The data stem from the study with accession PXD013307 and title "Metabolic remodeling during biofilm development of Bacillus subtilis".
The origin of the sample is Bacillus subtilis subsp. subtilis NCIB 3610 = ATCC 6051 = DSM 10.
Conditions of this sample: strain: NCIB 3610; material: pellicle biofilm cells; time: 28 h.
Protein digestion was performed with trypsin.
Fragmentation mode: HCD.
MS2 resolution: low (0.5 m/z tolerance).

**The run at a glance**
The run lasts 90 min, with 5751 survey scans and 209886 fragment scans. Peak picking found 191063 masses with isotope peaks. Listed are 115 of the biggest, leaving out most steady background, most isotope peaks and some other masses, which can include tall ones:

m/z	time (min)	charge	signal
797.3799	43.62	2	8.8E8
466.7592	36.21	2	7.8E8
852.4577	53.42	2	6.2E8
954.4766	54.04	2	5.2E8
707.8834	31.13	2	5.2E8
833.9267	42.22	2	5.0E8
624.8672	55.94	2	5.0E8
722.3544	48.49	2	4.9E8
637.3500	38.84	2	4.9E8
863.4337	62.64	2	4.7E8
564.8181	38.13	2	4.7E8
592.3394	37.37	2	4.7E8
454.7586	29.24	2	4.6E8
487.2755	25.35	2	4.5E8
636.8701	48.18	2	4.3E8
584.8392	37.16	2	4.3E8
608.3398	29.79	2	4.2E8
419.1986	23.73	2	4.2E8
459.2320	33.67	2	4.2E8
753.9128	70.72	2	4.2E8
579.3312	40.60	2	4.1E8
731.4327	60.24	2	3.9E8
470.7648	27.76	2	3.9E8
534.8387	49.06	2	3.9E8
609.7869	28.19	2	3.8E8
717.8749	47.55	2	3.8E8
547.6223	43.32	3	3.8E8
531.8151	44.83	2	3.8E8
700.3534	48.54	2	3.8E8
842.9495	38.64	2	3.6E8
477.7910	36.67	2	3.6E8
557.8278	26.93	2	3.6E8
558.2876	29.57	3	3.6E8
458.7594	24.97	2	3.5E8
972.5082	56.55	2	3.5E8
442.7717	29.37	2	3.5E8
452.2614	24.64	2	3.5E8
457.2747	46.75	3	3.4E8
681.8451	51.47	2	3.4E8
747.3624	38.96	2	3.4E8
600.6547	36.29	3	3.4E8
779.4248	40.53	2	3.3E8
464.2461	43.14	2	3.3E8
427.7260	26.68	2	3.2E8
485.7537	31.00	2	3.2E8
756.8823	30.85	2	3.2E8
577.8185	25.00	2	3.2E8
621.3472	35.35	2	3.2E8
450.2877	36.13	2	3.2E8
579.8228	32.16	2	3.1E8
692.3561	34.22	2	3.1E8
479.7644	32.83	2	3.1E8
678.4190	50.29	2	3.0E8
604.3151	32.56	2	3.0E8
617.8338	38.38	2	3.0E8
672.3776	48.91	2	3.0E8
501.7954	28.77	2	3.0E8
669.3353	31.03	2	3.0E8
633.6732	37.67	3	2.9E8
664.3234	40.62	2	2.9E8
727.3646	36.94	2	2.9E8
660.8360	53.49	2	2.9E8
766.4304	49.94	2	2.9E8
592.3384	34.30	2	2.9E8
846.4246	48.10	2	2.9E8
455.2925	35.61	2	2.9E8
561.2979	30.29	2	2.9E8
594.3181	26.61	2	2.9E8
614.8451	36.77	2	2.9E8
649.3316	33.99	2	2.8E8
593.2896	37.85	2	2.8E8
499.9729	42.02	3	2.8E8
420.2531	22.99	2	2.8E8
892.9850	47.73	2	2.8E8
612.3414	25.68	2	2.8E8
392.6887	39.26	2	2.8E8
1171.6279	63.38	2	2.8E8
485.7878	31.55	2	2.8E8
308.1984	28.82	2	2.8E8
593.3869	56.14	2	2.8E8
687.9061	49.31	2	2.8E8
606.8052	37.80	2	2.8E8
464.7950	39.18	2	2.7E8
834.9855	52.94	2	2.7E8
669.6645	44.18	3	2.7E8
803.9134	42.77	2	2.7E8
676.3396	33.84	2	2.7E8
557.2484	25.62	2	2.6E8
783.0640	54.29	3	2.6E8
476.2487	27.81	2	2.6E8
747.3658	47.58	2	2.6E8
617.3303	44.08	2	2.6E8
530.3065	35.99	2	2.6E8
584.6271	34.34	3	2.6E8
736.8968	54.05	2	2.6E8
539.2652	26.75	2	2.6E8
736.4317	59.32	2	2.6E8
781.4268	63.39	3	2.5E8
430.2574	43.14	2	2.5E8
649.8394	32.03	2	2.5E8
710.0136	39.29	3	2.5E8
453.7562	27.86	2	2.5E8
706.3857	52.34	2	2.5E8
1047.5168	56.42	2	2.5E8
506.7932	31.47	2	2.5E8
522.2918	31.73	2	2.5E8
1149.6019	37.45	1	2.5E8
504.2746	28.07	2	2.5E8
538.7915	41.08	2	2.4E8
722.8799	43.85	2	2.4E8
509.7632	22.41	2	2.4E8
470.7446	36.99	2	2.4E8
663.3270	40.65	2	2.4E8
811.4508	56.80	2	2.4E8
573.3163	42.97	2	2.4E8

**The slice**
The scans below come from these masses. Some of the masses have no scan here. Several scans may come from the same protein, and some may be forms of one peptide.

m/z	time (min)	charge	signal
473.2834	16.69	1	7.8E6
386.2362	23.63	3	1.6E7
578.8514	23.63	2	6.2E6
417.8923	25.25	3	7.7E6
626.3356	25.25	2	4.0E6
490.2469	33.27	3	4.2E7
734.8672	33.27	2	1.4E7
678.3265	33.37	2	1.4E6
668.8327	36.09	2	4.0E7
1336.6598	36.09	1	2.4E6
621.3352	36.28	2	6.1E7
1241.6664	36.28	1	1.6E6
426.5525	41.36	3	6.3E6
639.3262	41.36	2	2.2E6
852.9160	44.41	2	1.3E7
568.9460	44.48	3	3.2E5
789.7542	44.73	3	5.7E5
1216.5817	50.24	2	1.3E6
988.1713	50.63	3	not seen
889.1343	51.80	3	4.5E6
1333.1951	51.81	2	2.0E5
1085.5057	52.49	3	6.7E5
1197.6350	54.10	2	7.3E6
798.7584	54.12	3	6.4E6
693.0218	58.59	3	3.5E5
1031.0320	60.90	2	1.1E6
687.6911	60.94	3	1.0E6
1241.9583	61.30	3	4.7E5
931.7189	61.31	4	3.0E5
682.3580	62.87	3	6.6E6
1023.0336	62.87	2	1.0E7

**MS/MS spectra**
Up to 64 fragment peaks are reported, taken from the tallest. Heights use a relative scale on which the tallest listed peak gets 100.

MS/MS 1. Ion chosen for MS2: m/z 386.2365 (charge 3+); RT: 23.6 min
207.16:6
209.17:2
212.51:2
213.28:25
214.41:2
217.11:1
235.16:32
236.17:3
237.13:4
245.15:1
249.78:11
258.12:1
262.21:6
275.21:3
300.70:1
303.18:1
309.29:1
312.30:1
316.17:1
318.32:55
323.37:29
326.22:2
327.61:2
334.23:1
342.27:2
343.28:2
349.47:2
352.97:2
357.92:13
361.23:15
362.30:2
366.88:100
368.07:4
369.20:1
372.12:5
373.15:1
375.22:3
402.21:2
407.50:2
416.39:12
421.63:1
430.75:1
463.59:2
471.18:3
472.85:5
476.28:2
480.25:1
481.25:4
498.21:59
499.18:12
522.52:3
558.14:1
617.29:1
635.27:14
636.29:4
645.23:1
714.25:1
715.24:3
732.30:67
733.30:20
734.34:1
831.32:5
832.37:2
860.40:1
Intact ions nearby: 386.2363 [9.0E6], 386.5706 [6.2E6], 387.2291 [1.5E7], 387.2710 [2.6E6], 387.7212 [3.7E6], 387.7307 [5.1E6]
Candidate sequences:
1. LVIVPHHVSR (prob. 99%)
From: Dimodular nonribosomal peptide synthase (dhbF, P45745)
What each peak is: b(2) or b(4)^2+ 213.28 | y(4)^2+ 249.78 | y(2) 262.21 | y(5)^2+ 318.32 | y(6)-H2O^2+ 357.92 | y(3) 361.23 | y(3) 13C 362.30 | y(6)^2+ 366.88 | y(7)^2+ 416.39 | y(8)^2+ 472.85 | y(4)-NH3 481.25 | y(4) 498.21 | y(4) 13C 499.18 | y(5) 635.27 | y(5) 13C 636.29 | y(6) 732.30 | y(6) 13C 733.30 | y(7) 831.32 | y(7) 13C 832.37

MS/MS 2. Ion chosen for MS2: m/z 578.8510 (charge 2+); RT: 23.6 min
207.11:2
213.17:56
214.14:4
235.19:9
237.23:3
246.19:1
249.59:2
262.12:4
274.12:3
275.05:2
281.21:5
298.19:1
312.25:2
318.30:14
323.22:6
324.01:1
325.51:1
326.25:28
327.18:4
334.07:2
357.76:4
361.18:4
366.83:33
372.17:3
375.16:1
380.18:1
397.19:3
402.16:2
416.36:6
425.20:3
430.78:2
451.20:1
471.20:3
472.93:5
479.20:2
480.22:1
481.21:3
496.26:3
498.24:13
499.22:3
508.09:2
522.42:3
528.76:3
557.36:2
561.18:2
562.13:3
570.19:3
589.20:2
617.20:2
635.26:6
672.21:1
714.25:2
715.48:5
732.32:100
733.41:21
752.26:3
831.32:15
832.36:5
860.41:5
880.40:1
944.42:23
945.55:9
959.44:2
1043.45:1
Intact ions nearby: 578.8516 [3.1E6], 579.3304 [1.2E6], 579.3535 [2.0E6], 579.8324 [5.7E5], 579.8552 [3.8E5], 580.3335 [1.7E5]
The same neutral mass as scan 1, in a different charge state and at about the same time. Recurring here: scan 1's y(4), y(5), y(5)^2+, y(6), y(6)^2+, y(7), y(7)^2+ and y(8)^2+.
Candidate sequences:
1. LVIVPHHVSR (prob. 99%)
From: Dimodular nonribosomal peptide synthase (dhbF, P45745)
What each peak is: b(2) 213.17 | y(2) 262.12 | y(5)^2+ 318.30 | b(3) 326.25 | y(3) 361.18 | y(6)^2+ 366.83 | a(4) 397.19 | y(7)^2+ 416.36 | b(4) 425.20 | y(8)^2+ 472.93 | y(4)-NH3 481.21 | y(4) 498.24 | y(4) 13C 499.22 | y(5)-H2O 617.20 | y(5) 635.26 | y(6) 732.32 | y(6) 13C 733.41 | y(7) 831.32 | y(7) 13C 832.36 | y(8) 944.42 | y(8) 13C 945.55

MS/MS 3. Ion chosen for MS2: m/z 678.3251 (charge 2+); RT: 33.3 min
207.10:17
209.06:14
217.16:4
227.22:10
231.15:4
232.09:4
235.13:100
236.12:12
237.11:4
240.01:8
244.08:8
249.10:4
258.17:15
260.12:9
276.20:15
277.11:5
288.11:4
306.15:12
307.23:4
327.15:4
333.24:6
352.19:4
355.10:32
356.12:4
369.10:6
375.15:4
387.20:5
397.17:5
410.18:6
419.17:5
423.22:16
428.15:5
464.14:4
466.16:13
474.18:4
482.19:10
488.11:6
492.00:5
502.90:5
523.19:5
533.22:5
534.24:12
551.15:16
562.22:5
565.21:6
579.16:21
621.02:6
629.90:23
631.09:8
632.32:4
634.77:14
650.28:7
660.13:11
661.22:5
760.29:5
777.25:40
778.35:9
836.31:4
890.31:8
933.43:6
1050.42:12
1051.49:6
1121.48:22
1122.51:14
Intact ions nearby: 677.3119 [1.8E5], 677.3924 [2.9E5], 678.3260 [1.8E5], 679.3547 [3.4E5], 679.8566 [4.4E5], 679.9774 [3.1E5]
Candidate sequences:
1. PHAC[+57.0215]LPEQFEK (prob. 99%)
From: Dimodular nonribosomal peptide synthase (dhbF, P45745)
What each peak is: a(2) 207.10 | b(2)-H2O 217.16 | b(2) 235.13 | y(2)-H2O 258.17 | y(2) 276.20 | b(3)-H2O 288.11 | b(3) 306.15 | y(3) 423.22 | b(4) 466.16 | y(4)-H2O 533.22 | y(4)-NH3 534.24 | y(4) 551.15 | b(5) 579.16 | y(10)^2+ 629.90 | y(6)-NH3 760.29 | y(6) 777.25 | y(6) 13C 778.35 | y(7) 890.31 | b(8) 933.43 | y(8) 1050.42 | y(8) 13C 1051.49 | y(9) 1121.48 | y(9) 13C 1122.51

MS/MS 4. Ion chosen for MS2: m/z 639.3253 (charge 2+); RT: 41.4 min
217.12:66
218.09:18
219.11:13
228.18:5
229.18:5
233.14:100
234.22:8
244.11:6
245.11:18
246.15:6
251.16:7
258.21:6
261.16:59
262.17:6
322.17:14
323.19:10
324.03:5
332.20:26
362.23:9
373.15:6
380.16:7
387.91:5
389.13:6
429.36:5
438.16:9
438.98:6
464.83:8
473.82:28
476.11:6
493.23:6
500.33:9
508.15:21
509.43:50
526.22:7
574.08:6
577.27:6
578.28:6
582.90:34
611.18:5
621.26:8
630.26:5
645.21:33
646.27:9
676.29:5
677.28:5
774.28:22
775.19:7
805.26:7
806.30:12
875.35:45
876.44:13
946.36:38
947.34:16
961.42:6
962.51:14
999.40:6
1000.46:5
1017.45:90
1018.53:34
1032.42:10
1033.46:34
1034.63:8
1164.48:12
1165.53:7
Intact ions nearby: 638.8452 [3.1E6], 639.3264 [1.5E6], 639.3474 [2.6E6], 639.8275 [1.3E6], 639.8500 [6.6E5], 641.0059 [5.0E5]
Candidate sequences:
1. LFAATEHWFR (prob. 99%)
From: Dimodular nonribosomal peptide synthase (dhbF, P45745)
What each peak is: a(2) 233.14 | b(2)-NH3 244.11 | b(2) 261.16 | y(2) 322.17 | b(3) 332.20 | y(6)^2+ 438.16 | y(7)^2+ 473.82 | y(8)-H2O^2+ 500.33 | y(3) 508.15 | y(8)^2+ 509.43 | y(9)^2+ 582.90 | p-H2O^2+ 630.26 | y(4) 645.21 | y(4) 13C 646.27 | y(5) 774.28 | y(5) 13C 775.19 | y(6) 875.35 | y(6) 13C 876.44 | y(7) 946.36 | y(7) 13C 947.34 | y(8)-H2O 999.40 | y(8) 1017.45 | y(8) 13C 1018.53 | y(9) 1164.48 | y(9) 13C 1165.53

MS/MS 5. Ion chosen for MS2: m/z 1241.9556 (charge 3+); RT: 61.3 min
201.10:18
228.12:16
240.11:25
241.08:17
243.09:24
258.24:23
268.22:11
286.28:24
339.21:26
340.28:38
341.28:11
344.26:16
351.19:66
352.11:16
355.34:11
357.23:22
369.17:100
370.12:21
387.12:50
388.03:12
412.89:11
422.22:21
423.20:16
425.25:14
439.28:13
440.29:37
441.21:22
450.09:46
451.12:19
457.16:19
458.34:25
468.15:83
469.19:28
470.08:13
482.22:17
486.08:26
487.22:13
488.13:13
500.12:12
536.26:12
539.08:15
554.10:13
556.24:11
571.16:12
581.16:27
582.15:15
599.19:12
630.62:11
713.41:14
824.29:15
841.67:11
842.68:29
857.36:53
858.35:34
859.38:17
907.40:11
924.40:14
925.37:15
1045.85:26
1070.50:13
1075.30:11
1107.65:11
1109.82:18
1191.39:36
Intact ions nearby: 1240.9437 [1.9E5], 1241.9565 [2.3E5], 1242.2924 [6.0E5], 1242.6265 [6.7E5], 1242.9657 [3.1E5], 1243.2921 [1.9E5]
Candidate sequences:
1. EGVTVLNQTPSAFYQFMQAEREQPDLGQALSLR (prob. 90%)
From: Dimodular nonribosomal peptide synthase (dhbF, P45745)
What each peak is: y(6)^2+ 344.26 | y(3)-H2O or b(7)^2+ 357.23 | b(4)-H2O 369.17 | b(4)-H2O 13C 370.12 | b(4) 387.12 | b(4) 13C 388.03 | b(5)-H2O 468.15 | b(5)-H2O 13C 469.19 | b(5) 486.08 | y(4) 488.13 | b(6)-H2O 581.16 | b(7) 713.41 | b(8)-NH3 824.29 | y(8) 857.36 | y(8) 13C 858.35 | b(9)-H2O 924.40 | b(9)-NH3 925.37

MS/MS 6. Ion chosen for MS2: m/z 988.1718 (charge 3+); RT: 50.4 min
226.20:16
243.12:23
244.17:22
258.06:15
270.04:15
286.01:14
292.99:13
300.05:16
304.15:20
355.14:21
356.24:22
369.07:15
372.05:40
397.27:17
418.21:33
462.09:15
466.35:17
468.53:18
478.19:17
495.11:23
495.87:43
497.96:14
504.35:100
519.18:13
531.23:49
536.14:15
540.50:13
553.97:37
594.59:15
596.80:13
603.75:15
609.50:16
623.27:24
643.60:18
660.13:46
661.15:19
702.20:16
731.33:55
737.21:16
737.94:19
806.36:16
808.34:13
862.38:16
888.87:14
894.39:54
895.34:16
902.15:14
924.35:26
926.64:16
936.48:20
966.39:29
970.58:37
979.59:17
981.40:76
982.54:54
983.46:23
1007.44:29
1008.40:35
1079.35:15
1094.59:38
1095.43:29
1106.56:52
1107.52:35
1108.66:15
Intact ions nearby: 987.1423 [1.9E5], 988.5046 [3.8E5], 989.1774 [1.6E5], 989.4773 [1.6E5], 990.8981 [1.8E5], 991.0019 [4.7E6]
Candidate sequences:
1. QAALRPDAIAVVYENQELSYAELNER (prob. 99%)
From: Dimodular nonribosomal peptide synthase (dhbF, P45745)
What each peak is: a(3) 243.12 | y(2) 304.15 | y(3) 418.21 | b(10)^2+ 504.35 | y(4) 531.23 | b(11)^2+ 553.97 | y(5) 660.13 | y(5) 13C 661.15 | y(6) 731.33 | b(15)^2+ or b(8)-NH3 806.36 | y(7) 894.39 | y(7) 13C 895.34 | b(9) 936.48 | y(8) 981.40 | y(8) 13C 982.54 | b(10) 1007.44 | y(9) 1094.59 | y(9) 13C 1095.43 | b(11) 1106.56 | b(11) 13C 1107.52

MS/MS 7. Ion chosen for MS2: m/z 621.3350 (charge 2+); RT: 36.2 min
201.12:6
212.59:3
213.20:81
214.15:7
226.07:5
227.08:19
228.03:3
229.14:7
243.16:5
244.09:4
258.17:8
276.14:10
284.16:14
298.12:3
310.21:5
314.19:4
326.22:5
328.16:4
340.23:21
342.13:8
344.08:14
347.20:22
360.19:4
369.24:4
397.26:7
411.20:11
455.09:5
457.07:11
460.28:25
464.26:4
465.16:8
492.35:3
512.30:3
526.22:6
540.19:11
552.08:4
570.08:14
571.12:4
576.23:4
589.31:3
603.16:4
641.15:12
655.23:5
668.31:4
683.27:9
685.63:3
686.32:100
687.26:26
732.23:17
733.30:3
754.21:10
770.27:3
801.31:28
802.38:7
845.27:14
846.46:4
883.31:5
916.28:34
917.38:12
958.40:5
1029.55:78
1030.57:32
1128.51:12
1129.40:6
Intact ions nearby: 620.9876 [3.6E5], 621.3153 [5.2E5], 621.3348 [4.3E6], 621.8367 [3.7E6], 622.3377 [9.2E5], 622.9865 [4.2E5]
Candidate sequences:
1. IVLDDPELAEK (prob. 99%)
From: Dimodular nonribosomal peptide synthase (dhbF, P45745)
What each peak is: b(2) 213.20 | y(2)-H2O 258.17 | y(2) 276.14 | b(3) 326.22 | y(3) 347.20 | y(4) 460.28 | y(5) 589.31 | y(6)-H2O 668.31 | y(6) 686.32 | y(6) 13C 687.26 | y(7) 801.31 | y(7) 13C 802.38 | y(8) 916.28 | y(8) 13C 917.38 | y(9) 1029.55 | y(9) 13C 1030.57 | y(10) 1128.51 | y(10) 13C 1129.40

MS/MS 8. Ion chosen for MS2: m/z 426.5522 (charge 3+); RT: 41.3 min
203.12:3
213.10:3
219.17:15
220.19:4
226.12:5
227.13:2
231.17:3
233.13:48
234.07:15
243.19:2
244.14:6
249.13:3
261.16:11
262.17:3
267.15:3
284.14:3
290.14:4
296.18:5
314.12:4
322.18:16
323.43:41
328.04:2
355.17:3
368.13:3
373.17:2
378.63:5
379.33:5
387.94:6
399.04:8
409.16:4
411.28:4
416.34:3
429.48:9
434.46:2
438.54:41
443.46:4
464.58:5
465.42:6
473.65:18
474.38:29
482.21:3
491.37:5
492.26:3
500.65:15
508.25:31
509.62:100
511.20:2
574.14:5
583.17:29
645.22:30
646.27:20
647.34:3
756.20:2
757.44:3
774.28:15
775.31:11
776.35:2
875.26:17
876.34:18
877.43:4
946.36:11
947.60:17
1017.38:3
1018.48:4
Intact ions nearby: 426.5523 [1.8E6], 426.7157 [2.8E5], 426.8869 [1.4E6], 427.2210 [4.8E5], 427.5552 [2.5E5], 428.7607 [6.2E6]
Same neutral mass as scan 4, in a different charge state and at about the same time. Shared peaks include that scan's y(5), y(6), y(6)^2+, y(7), y(7)^2+, y(8), y(8)^2+ and y(9)^2+.
Candidate sequences:
1. LFAATEHWFR (prob. 99%)
From: Dimodular nonribosomal peptide synthase (dhbF, P45745)
What each peak is: a(2) 233.13 | b(2) 261.16 | y(2) 322.18 | y(4)^2+ 323.43 | y(6)-H2O^2+ or y(6)-NH3^2+ 429.48 | y(6)^2+ 438.54 | y(7)^2+ 473.65 | y(8)-NH3^2+ or y(8)-H2O^2+ 500.65 | y(3) 508.25 | y(8)^2+ 509.62 | y(9)^2+ 583.17 | y(4) 645.22 | y(5) 774.28 | y(6) 875.26 | y(7) 946.36 | y(8) 1017.38

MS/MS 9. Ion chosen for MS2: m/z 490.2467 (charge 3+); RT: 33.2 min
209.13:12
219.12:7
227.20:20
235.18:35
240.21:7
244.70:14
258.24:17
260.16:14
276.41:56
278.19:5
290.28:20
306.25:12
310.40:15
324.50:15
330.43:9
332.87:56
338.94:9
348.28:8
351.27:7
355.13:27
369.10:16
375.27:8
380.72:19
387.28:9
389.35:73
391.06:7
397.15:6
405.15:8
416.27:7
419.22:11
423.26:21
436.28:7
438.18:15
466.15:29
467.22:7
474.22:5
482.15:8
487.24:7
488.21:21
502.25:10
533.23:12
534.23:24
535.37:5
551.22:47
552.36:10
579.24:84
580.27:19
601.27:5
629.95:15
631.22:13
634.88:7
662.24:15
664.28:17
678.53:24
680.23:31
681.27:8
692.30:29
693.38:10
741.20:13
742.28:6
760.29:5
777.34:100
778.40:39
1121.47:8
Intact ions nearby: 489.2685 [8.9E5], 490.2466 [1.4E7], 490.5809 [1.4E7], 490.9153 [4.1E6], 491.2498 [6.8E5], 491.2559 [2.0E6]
Relative to scan 3, this peptide measures about 113.08 Da heavier. Shared peaks include scan 3's y(3), y(4), y(6), y(9) and y(10)^2+. Moved by the same mass: scan 3's b(2) to 348.28 (b(3) here), b(3) to 419.22 (b(4) here), b(4) to 579.24 (b(5) here), b(5) to 692.30 (b(6) here).
Candidate sequences:
1. IPHAC[+57.0215]LPEQFEK (prob. 99%)
From: Dimodular nonribosomal peptide synthase (dhbF, P45745)
What each peak is: y(4)^2+ 276.41 | b(5)^2+ 290.28 | b(3) 348.28 | y(6)^2+ 389.35 | y(3)-H2O 405.15 | b(4) 419.22 | y(3) 423.26 | y(4)-H2O 533.23 | y(4)-NH3 534.23 | y(4)-NH3 13C 535.37 | y(4) 551.22 | y(4) 13C 552.36 | b(5) 579.24 | b(5) 13C 580.27 | y(10)^2+ 629.95 | y(5)-H2O or b(11)^2+ 662.24 | y(11)^2+ 678.53 | y(5) 680.23 | y(5) 13C 681.27 | b(6) 692.30 | b(6) 13C 693.38 | y(6)-NH3 760.29 | y(6) 777.34 | y(6) 13C 778.40 | y(9) 1121.47

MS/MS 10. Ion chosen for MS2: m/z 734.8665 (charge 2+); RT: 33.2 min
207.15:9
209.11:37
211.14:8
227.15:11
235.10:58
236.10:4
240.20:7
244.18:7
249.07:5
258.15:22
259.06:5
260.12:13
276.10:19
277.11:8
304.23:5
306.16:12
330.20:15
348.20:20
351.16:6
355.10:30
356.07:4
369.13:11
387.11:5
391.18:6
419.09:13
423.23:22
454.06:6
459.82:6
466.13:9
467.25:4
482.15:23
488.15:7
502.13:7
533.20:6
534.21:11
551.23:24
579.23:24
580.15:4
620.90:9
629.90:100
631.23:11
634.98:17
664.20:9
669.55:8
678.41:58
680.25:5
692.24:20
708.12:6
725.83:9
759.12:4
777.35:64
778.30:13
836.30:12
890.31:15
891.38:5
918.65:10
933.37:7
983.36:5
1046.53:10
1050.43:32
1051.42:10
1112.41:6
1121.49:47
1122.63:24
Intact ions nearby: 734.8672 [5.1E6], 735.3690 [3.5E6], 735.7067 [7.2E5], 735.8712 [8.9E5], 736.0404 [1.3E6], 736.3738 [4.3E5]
Same neutral mass as scan 9, in a different charge state and at about the same time. The peaks in common include scan 9's b(6), y(3), y(4), y(5), y(6), y(9), y(10)^2+ and y(11)^2+.
Candidate sequences:
1. IPHAC[+57.0215]LPEQFEK (prob. 99%)
From: Dimodular nonribosomal peptide synthase (dhbF, P45745)
What each peak is: b(2) 211.14 | y(2)-H2O 258.15 | y(2) 276.10 | b(3)-H2O 330.20 | b(3) 348.20 | a(4) 391.18 | b(4) 419.09 | y(3) 423.23 | y(4)-H2O 533.20 | y(4)-NH3 534.21 | y(4) 551.23 | b(5) 579.23 | b(5) 13C 580.15 | y(10)-H2O^2+ 620.90 | y(10)^2+ 629.90 | y(11)^2+ 678.41 | y(5) 680.25 | b(6) 692.24 | p-H2O^2+ 725.83 | y(6) 777.35 | y(6) 13C 778.30 | y(7) or a(8) 890.31 | b(9) 1046.53 | y(8) 1050.43 | y(8) 13C 1051.42 | y(9) 1121.49 | y(9) 13C 1122.63

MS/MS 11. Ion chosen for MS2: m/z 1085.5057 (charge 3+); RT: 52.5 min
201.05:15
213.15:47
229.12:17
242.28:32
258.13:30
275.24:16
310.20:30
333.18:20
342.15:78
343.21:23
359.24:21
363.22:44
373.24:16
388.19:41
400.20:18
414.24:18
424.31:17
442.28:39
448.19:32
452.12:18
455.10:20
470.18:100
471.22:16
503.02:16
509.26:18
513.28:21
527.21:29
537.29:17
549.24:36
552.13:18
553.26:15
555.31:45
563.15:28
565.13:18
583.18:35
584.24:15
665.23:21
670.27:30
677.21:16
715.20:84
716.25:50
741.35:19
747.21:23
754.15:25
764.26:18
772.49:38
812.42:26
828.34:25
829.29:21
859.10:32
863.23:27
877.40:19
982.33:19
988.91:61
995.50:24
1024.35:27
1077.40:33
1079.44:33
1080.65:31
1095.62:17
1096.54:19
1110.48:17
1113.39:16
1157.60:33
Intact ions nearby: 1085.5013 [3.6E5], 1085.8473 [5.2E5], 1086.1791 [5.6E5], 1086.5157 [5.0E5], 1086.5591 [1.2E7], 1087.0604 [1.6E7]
Candidate sequences:
1. PDEQIGNLDILAPEEHSSMVTDWQSVSEK (prob. 90%)
From: Dimodular nonribosomal peptide synthase (dhbF, P45745)
What each peak is: b(2) 213.15 | y(2)-H2O 258.13 | y(5)^2+ 275.24 | b(3) 342.15 | y(3) 363.22 | b(4)-H2O 452.12 | b(4) 470.18 | b(4) 13C 471.22 | y(5) 549.24 | b(5) 583.18 | b(5) 13C 584.24 | y(6) or y(18)-H2O^3+ 677.21 | b(16)-H2O^2+ 877.40 | b(9) 982.33 | y(17)^2+ 988.91 | y(9) 1079.44 | b(10) 1095.62

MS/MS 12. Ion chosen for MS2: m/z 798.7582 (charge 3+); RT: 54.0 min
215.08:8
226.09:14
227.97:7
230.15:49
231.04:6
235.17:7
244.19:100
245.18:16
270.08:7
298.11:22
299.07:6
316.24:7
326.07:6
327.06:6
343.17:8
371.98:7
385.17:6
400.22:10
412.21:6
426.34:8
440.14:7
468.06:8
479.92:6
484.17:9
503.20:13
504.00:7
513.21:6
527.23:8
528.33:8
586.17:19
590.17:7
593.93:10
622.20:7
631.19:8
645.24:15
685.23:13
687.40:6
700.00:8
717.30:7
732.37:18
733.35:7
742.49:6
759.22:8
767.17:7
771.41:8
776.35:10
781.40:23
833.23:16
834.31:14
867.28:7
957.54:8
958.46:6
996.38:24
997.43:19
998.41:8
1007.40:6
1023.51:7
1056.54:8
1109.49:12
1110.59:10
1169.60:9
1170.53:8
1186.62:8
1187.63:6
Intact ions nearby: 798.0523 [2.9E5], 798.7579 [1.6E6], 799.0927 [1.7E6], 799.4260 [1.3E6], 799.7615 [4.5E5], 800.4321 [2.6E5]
Candidate sequences:
1. TQPLSPLNTAYVIYTSGSTGVPK (prob. 99%)
From: Dimodular nonribosomal peptide synthase (dhbF, P45745)
What each peak is: y(2)-H2O 226.09 | b(2) 230.15 | y(2) 244.19 | b(3) 327.06 | y(3) 343.17 | y(4) 400.22 | b(4) 440.14 | y(5)-NH3 484.17 | b(5) 527.23 | b(11)^2+ 593.93 | y(7) 645.24 | b(13)^2+ 700.00 | y(8) 732.37 | y(8) 13C 733.35 | b(14)^2+ 781.40 | y(9) 833.23 | y(10) 996.38 | y(10) 13C 997.43 | b(10) 1023.51 | y(11) 1109.49 | y(11) 13C 1110.59 | b(11) 1186.62 | b(11) 13C 1187.63

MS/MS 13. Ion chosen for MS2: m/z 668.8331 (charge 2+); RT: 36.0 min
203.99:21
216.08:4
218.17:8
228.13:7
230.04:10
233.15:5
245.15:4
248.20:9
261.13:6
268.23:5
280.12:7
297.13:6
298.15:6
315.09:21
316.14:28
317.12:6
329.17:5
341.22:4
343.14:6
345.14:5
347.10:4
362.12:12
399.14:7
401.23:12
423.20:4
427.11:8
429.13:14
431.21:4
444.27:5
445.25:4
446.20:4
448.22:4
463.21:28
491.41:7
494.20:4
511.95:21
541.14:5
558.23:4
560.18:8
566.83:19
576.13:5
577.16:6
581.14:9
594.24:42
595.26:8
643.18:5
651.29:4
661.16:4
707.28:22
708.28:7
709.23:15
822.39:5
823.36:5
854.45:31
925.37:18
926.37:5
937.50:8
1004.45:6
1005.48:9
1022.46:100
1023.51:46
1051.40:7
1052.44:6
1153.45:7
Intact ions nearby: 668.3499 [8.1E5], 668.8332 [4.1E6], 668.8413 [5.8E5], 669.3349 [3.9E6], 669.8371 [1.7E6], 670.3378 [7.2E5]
Candidate sequences:
1. DAQPAFIMTNTK (prob. 99%)
From: Dimodular nonribosomal peptide synthase (dhbF, P45745)
What each peak is: y(2)-H2O 230.04 | y(2) 248.20 | b(3)-H2O 297.13 | b(3) 315.09 | y(3) 362.12 | y(4) 463.21 | y(9)^2+ 511.95 | y(10)-H2O^2+ 566.83 | y(5)-NH3 577.16 | y(5) 594.24 | y(5) 13C 595.26 | y(6) 707.28 | y(6) 13C 708.28 | y(7) 854.45 | y(8) 925.37 | y(8) 13C 926.37 | y(9)-H2O 1004.45 | y(9)-NH3 1005.48 | y(9) 1022.46 | y(9) 13C 1023.51

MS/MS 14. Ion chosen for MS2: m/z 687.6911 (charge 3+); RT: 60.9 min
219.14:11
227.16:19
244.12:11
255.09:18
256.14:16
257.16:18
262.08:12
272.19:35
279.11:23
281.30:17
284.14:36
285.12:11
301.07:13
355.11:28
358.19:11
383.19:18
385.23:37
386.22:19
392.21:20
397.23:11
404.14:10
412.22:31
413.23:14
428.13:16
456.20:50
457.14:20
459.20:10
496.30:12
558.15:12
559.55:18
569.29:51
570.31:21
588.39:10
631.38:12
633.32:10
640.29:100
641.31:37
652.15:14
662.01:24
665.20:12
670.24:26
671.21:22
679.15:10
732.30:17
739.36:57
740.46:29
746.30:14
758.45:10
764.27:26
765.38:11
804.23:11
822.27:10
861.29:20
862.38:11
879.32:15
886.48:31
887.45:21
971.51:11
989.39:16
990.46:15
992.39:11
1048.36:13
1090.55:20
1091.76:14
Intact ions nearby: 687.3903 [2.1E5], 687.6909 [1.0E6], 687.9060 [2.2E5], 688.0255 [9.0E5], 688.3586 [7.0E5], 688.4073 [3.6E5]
Candidate sequences:
1. MM[+15.9949]ISEGVGPEQFVALALPR (prob. 65%)
2. M[+15.9949]MISEGVGPEQFVALALPR (prob. 35%)
From: Dimodular nonribosomal peptide synthase (dhbF, P45745)
What each peak is, assuming the first: y(2)-NH3 255.09 | y(2) 272.19 | b(2) 279.11 | y(3) 385.23 | b(3) 392.21 | y(4) 456.20 | y(4) 13C 457.14 | y(5) 569.29 | y(5) 13C 570.31 | b(11)^2+ 588.39 | y(6) 640.29 | y(6) 13C 641.31 | b(12)^2+ 662.01 | b(6) 665.20 | y(7) 739.36 | y(7) 13C 740.46 | b(7)-H2O 746.30 | b(7) 764.27 | b(7) 13C 765.38 | y(8) 886.48 | y(8) 13C 887.45

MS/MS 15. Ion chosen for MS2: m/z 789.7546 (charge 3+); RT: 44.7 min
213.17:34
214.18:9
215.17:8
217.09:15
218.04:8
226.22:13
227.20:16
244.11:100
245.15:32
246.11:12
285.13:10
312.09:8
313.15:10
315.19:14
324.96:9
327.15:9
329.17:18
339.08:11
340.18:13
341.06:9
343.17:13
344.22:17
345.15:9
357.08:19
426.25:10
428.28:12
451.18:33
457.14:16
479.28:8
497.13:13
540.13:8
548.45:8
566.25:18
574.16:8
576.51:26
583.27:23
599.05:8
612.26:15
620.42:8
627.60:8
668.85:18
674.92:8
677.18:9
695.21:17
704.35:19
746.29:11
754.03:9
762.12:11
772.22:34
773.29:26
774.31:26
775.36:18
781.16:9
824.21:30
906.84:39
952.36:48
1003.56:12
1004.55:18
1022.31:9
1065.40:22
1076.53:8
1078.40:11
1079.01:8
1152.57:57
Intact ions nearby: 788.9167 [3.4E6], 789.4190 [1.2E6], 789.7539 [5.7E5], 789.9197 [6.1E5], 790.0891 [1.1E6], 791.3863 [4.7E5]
Candidate sequences: no reliable match

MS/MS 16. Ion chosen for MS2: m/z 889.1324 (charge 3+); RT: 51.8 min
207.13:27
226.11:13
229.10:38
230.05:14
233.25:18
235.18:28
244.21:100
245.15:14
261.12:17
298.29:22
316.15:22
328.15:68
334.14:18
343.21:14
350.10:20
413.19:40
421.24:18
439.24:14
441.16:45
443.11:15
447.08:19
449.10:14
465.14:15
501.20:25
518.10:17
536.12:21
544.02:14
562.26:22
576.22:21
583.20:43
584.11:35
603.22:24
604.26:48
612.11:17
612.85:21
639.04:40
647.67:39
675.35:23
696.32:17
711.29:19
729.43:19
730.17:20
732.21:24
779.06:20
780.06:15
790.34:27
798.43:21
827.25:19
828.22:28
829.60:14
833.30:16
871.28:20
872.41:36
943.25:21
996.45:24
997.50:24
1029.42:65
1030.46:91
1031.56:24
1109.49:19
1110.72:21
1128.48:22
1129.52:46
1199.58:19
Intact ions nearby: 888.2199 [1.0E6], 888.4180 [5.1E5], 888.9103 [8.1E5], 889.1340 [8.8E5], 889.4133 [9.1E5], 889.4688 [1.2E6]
Compared with scan 12, this peptide measures about 271.12 Da heavier. Recurring here: scan 12's y(2), y(3), y(8), y(9), y(10) and y(11). Moved by the same mass, divided by the ion's charge: that scan's b(4) to 711.29 (b(6) here), b(5) to 798.43 (b(7) here), b(11)^2+ to 729.43 (b(13)^2+ here).
Candidate sequences:
1. DRTQPLSPLNTAYVIYTSGSTGVPK (prob. 99%)
From: Dimodular nonribosomal peptide synthase (dhbF, P45745)
What each peak is: y(2)-H2O 226.11 | y(2) 244.21 | y(3) 343.21 | y(5) or b(4) 501.20 | b(12)-H2O^2+ 639.04 | b(12)^2+ 647.67 | b(6) 711.29 | b(13)^2+ 729.43 | y(8) 732.21 | b(14)^2+ 779.06 | b(7) 798.43 | y(16)^2+ 829.60 | y(9) 833.30 | y(10) 996.45 | b(19)-H2O^2+ 1030.46 | y(11) 1109.49

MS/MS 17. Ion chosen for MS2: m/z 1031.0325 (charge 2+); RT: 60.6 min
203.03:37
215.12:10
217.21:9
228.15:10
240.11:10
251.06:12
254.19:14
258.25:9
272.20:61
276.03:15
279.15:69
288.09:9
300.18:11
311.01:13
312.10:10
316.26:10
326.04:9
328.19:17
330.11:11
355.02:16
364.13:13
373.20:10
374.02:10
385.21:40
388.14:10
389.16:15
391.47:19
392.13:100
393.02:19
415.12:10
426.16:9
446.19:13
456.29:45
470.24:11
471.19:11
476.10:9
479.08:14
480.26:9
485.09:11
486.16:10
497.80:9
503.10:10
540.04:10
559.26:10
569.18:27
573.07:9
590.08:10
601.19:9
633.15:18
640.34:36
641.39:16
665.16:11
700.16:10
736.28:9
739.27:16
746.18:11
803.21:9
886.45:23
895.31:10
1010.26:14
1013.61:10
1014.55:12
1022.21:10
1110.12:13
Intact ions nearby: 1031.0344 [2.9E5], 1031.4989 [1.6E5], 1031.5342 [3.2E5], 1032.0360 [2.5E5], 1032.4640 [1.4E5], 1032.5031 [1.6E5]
Candidate sequences:
1. M[+15.9949]MISEGVGPEQFVALALPR (prob. 65%)
2. MM[+15.9949]ISEGVGPEQFVALALPR (prob. 30%)
From: Dimodular nonribosomal peptide synthase (dhbF, P45745)
What each peak is, assuming the first: a(2) 251.06 | y(2)-H2O 254.19 | y(2) 272.20 | b(2) 279.15 | a(3) 364.13 | y(3) 385.21 | b(3) 392.13 | b(3) 13C 393.02 | y(4) 456.29 | b(4) 479.08 | y(5) 569.18 | b(5)-H2O 590.08 | y(6) 640.34 | y(6) 13C 641.39 | b(6) 665.16 | a(7) 736.28 | y(7) 739.27 | b(7)-H2O 746.18 | b(8)-H2O 803.21 | y(8) 886.45 | y(9) 1014.55 | p-H2O^2+ 1022.21

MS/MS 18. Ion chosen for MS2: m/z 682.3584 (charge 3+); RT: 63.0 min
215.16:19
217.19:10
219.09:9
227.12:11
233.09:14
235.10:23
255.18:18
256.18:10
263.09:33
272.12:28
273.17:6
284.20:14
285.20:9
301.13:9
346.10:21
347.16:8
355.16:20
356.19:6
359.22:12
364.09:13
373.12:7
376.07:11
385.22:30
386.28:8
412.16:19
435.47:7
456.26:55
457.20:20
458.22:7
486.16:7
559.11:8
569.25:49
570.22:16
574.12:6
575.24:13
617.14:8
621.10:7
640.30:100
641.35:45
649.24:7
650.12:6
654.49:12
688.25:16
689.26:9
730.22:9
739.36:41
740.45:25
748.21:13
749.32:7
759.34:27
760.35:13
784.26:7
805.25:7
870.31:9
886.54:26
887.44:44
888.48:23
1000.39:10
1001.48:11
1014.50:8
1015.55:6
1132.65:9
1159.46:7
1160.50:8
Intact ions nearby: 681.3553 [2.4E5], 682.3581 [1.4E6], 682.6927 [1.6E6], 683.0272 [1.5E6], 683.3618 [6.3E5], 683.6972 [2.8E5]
Candidate sequences:
1. MMISEGVGPEQFVALALPR (prob. 99%)
From: Dimodular nonribosomal peptide synthase (dhbF, P45745)
What each peak is: a(2) 235.10 | b(2) 263.09 | y(2) 272.12 | b(3) 376.07 | y(3) 385.22 | y(3) 13C 386.28 | y(4) 456.26 | y(4) 13C 457.20 | y(5) 569.25 | y(5) 13C 570.22 | b(5)-H2O 574.12 | y(6) 640.30 | y(6) 13C 641.35 | b(6) 649.24 | y(7) 739.36 | y(7) 13C 740.45 | b(7) 748.21 | b(7) 13C 749.32 | b(8) 805.25 | y(8) 886.54 | b(17)^2+ 887.44 | y(9) 1014.50 | y(9) 13C 1015.55 | b(11) 1159.46

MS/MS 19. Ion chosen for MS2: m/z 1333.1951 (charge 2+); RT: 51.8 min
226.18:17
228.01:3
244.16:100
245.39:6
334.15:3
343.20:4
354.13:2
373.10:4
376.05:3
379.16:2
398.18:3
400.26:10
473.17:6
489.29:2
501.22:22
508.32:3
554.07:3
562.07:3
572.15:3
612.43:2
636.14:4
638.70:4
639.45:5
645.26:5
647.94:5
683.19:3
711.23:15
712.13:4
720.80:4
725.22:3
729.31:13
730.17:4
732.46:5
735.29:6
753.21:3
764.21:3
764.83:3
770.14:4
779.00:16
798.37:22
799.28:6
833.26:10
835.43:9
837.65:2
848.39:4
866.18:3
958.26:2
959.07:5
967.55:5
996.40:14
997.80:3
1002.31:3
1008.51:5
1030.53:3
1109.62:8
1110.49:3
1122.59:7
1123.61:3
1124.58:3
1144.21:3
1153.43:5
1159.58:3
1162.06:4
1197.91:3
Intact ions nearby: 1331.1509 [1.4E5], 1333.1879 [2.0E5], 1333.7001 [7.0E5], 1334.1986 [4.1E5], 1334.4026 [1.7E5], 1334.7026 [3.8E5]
The same neutral mass as scan 16, in a different charge state and at about the same time. Recurring here: that scan's b(7), b(13)^2+, b(14)^2+, y(3), y(8), y(9), y(10) and y(11).
Candidate sequences:
1. DRTQPLSPLNTAYVIYTSGSTGVPK (prob. 99%)
From: Dimodular nonribosomal peptide synthase (dhbF, P45745)
What each peak is: y(2)-H2O 226.18 | y(2) or a(2) 244.16 | y(3) 343.20 | b(3) 373.10 | y(4) 400.26 | a(4) 473.17 | b(4) or y(5) 501.22 | y(7) 645.26 | b(6) 711.23 | b(6) 13C 712.13 | b(13)^2+ 729.31 | y(8) 732.46 | b(14)^2+ 779.00 | b(7) 798.37 | b(7) 13C 799.28 | y(9) 833.26 | b(15)^2+ 835.43 | y(10) 996.40 | b(9) 1008.51 | y(11) 1109.62 | y(11) 13C 1110.49 | b(10) 1122.59 | b(10) 13C 1123.61

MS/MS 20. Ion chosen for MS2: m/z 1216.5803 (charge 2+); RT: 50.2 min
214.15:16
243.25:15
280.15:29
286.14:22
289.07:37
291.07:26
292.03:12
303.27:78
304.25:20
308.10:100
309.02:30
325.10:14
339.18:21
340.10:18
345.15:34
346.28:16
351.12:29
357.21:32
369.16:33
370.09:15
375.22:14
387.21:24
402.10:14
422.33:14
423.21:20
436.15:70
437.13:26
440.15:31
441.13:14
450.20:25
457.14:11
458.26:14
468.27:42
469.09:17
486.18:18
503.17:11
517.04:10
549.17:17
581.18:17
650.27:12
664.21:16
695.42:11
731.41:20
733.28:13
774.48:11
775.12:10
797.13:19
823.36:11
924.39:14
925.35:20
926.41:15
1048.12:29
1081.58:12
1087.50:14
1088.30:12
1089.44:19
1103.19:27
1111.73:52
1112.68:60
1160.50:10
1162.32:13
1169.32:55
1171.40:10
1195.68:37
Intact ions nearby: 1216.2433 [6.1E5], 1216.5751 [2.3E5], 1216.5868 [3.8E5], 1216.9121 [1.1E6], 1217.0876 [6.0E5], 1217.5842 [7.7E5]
Candidate sequences:
1. EGVTVLNQTPSAFYQFM[+15.9949]QAER (prob. 99%)
From: Dimodular nonribosomal peptide synthase (dhbF, P45745)
What each peak is: b(3) 286.14 | b(4)-H2O 369.16 | y(3) 375.22 | b(4) 387.21 | a(5) 458.26 | b(5)-H2O 468.27 | b(5)-H2O 13C 469.09 | b(5) 486.18 | y(4) 503.17 | y(5) 650.27 | b(7)-H2O 695.42 | b(8)-H2O 823.36 | b(9)-H2O 924.39 | y(7) 925.35 | y(7) 13C 926.41

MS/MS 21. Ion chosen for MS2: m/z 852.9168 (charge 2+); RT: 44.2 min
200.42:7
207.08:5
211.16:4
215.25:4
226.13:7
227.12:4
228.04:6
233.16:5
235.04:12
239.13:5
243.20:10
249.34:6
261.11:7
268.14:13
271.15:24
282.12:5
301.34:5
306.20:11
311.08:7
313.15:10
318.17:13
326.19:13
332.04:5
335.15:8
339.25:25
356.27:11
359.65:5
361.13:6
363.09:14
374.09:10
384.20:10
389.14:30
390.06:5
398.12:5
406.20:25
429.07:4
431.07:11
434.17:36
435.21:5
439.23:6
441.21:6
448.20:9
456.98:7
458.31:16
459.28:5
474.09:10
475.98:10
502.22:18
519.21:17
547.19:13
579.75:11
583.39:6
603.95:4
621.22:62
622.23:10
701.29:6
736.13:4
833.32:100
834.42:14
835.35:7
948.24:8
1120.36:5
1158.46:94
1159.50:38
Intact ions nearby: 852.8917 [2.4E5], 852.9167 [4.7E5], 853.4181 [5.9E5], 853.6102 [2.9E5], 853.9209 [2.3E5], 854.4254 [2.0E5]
Candidate sequences:
1. AGAAYLPLDPDYPADR (prob. 99%)
From: Dimodular nonribosomal peptide synthase (dhbF, P45745)
What each peak is: b(4) 271.15 | y(3) 361.13 | a(5) 406.20 | b(5) 434.17 | b(5) 13C 435.21 | y(4)-NH3 441.21 | y(4) 458.31 | y(4) 13C 459.28 | a(6) 519.21 | b(6) 547.19 | y(10)^2+ 579.75 | y(5) 621.22 | y(5) 13C 622.23 | y(6) 736.13 | y(7) 833.32 | y(7) 13C 834.42 | y(8) 948.24 | y(10) 1158.46 | y(10) 13C 1159.50

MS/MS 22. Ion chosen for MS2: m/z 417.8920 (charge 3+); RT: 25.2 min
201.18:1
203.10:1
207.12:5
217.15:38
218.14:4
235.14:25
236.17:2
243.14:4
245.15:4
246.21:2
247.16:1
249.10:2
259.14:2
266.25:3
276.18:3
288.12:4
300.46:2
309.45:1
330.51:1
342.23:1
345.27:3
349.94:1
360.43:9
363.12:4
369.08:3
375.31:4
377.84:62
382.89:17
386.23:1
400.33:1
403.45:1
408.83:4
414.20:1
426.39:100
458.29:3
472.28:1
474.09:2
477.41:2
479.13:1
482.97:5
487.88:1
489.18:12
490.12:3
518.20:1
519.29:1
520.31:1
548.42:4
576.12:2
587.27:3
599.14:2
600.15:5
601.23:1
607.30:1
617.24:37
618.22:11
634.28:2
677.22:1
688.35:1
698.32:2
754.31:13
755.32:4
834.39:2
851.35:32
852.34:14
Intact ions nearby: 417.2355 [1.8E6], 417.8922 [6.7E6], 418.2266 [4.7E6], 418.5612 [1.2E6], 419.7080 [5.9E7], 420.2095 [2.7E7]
Candidate sequences:
1. GVMIPHQNVTR (prob. 99%)
From: Dimodular nonribosomal peptide synthase (dhbF, P45745)
What each peak is: y(4)^2+ 245.15 | y(2)-NH3 259.14 | y(2) 276.18 | b(3) 288.12 | y(6)^2+ 377.84 | y(7)^2+ 426.39 | y(4) 489.18 | y(4) 13C 490.12 | y(9)^2+ 548.42 | y(5) 617.24 | y(5) 13C 618.22 | y(6) 754.31 | y(6) 13C 755.32 | y(7) 851.35 | y(7) 13C 852.34

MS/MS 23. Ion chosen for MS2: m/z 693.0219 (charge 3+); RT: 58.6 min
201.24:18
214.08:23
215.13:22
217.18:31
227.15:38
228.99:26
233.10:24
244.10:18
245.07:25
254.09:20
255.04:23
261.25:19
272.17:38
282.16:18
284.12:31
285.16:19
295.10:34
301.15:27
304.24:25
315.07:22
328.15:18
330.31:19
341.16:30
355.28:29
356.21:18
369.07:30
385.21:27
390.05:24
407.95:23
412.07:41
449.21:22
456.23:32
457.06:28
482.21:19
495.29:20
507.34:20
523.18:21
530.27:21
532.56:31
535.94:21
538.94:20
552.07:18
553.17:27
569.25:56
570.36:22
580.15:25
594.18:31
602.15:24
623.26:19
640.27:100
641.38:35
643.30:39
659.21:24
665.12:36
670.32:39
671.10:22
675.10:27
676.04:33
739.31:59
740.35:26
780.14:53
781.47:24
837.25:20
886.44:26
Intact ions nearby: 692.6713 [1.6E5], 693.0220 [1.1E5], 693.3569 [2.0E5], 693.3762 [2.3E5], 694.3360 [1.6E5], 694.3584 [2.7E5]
Relative to scan 18, this peptide measures about 31.99 Da heavier. Shared peaks include scan 18's y(2), y(3), y(4), y(5), y(6), y(7) and y(8). Shifted by that mass: scan 18's b(2) to 295.10, b(3) to 407.95, b(7) to 780.14, b(8) to 837.25.
Candidate sequences:
1. M[+15.9949]M[+15.9949]ISEGVGPEQFVALALPR (prob. 99%)
From: Dimodular nonribosomal peptide synthase (dhbF, P45745)
What each peak is: y(2)-H2O 254.09 | y(2)-NH3 255.04 | y(2) 272.17 | b(2) 295.10 | y(3) 385.21 | b(3)-H2O 390.05 | b(3) 407.95 | y(4) 456.23 | b(10)^2+ 532.56 | y(5) 569.25 | y(5) 13C 570.36 | y(6)-NH3 623.26 | y(6) 640.27 | y(6) 13C 641.38 | y(7) 739.31 | y(7) 13C 740.35 | b(7) 780.14 | b(8) 837.25 | y(8) 886.44

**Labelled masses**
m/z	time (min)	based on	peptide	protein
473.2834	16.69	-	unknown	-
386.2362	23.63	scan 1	LVIVPHHVSR	dhbF
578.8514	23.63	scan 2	LVIVPHHVSR	dhbF
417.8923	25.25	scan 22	GVMIPHQNVTR	dhbF
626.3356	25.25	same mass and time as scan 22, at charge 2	GVMIPHQNVTR	dhbF
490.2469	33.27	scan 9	IPHAC[+57.0215]LPEQFEK	dhbF
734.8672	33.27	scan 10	IPHAC[+57.0215]LPEQFEK	dhbF
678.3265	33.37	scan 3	PHAC[+57.0215]LPEQFEK	dhbF
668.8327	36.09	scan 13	DAQPAFIMTNTK	dhbF
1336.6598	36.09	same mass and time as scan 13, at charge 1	DAQPAFIMTNTK	dhbF
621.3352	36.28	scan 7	IVLDDPELAEK	dhbF
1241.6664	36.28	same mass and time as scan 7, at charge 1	IVLDDPELAEK	dhbF
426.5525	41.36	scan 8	LFAATEHWFR	dhbF
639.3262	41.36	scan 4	LFAATEHWFR	dhbF
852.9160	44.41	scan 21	AGAAYLPLDPDYPADR	dhbF
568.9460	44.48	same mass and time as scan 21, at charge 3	AGAAYLPLDPDYPADR	dhbF
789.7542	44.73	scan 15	unknown	-
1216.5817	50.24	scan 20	EGVTVLNQTPSAFYQFM[+15.9949]QAER	dhbF
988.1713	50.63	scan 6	QAALRPDAIAVVYENQELSYAELNER	dhbF
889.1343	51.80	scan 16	DRTQPLSPLNTAYVIYTSGSTGVPK	dhbF
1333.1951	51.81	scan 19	DRTQPLSPLNTAYVIYTSGSTGVPK	dhbF
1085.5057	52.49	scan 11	PDEQIGNLDILAPEEHSSMVTDWQSVSEK	dhbF
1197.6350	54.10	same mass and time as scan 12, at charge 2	TQPLSPLNTAYVIYTSGSTGVPK	dhbF
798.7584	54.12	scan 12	TQPLSPLNTAYVIYTSGSTGVPK	dhbF
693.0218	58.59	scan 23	M[+15.9949]M[+15.9949]ISEGVGPEQFVALALPR	dhbF
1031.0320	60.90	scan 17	M[+15.9949]MISEGVGPEQFVALALPR (site uncertain)	dhbF
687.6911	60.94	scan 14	MM[+15.9949]ISEGVGPEQFVALALPR (site uncertain)	dhbF
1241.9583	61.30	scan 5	EGVTVLNQTPSAFYQFMQAEREQPDLGQALSLR	dhbF
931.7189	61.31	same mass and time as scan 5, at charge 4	EGVTVLNQTPSAFYQFMQAEREQPDLGQALSLR	dhbF
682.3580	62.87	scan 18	MMISEGVGPEQFVALALPR	dhbF
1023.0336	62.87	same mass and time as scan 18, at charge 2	MMISEGVGPEQFVALALPR	dhbF

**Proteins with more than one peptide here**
- Scans 1, 2, 3, 4, 5, 6, 7, 8, 9, 10, 11, 12, 13, 14, 16, 17, 18, 19, 20, 21, 22 and 23: 15 peptides of Dimodular nonribosomal peptide synthase (dhbF, P45745). These scans cover residues 1482-1548, 1555-1573, 1587-1602, 1609-1620, 1634-1644, 1657-1702, 1734-1743 and 1755-1787 of its 2378 residues.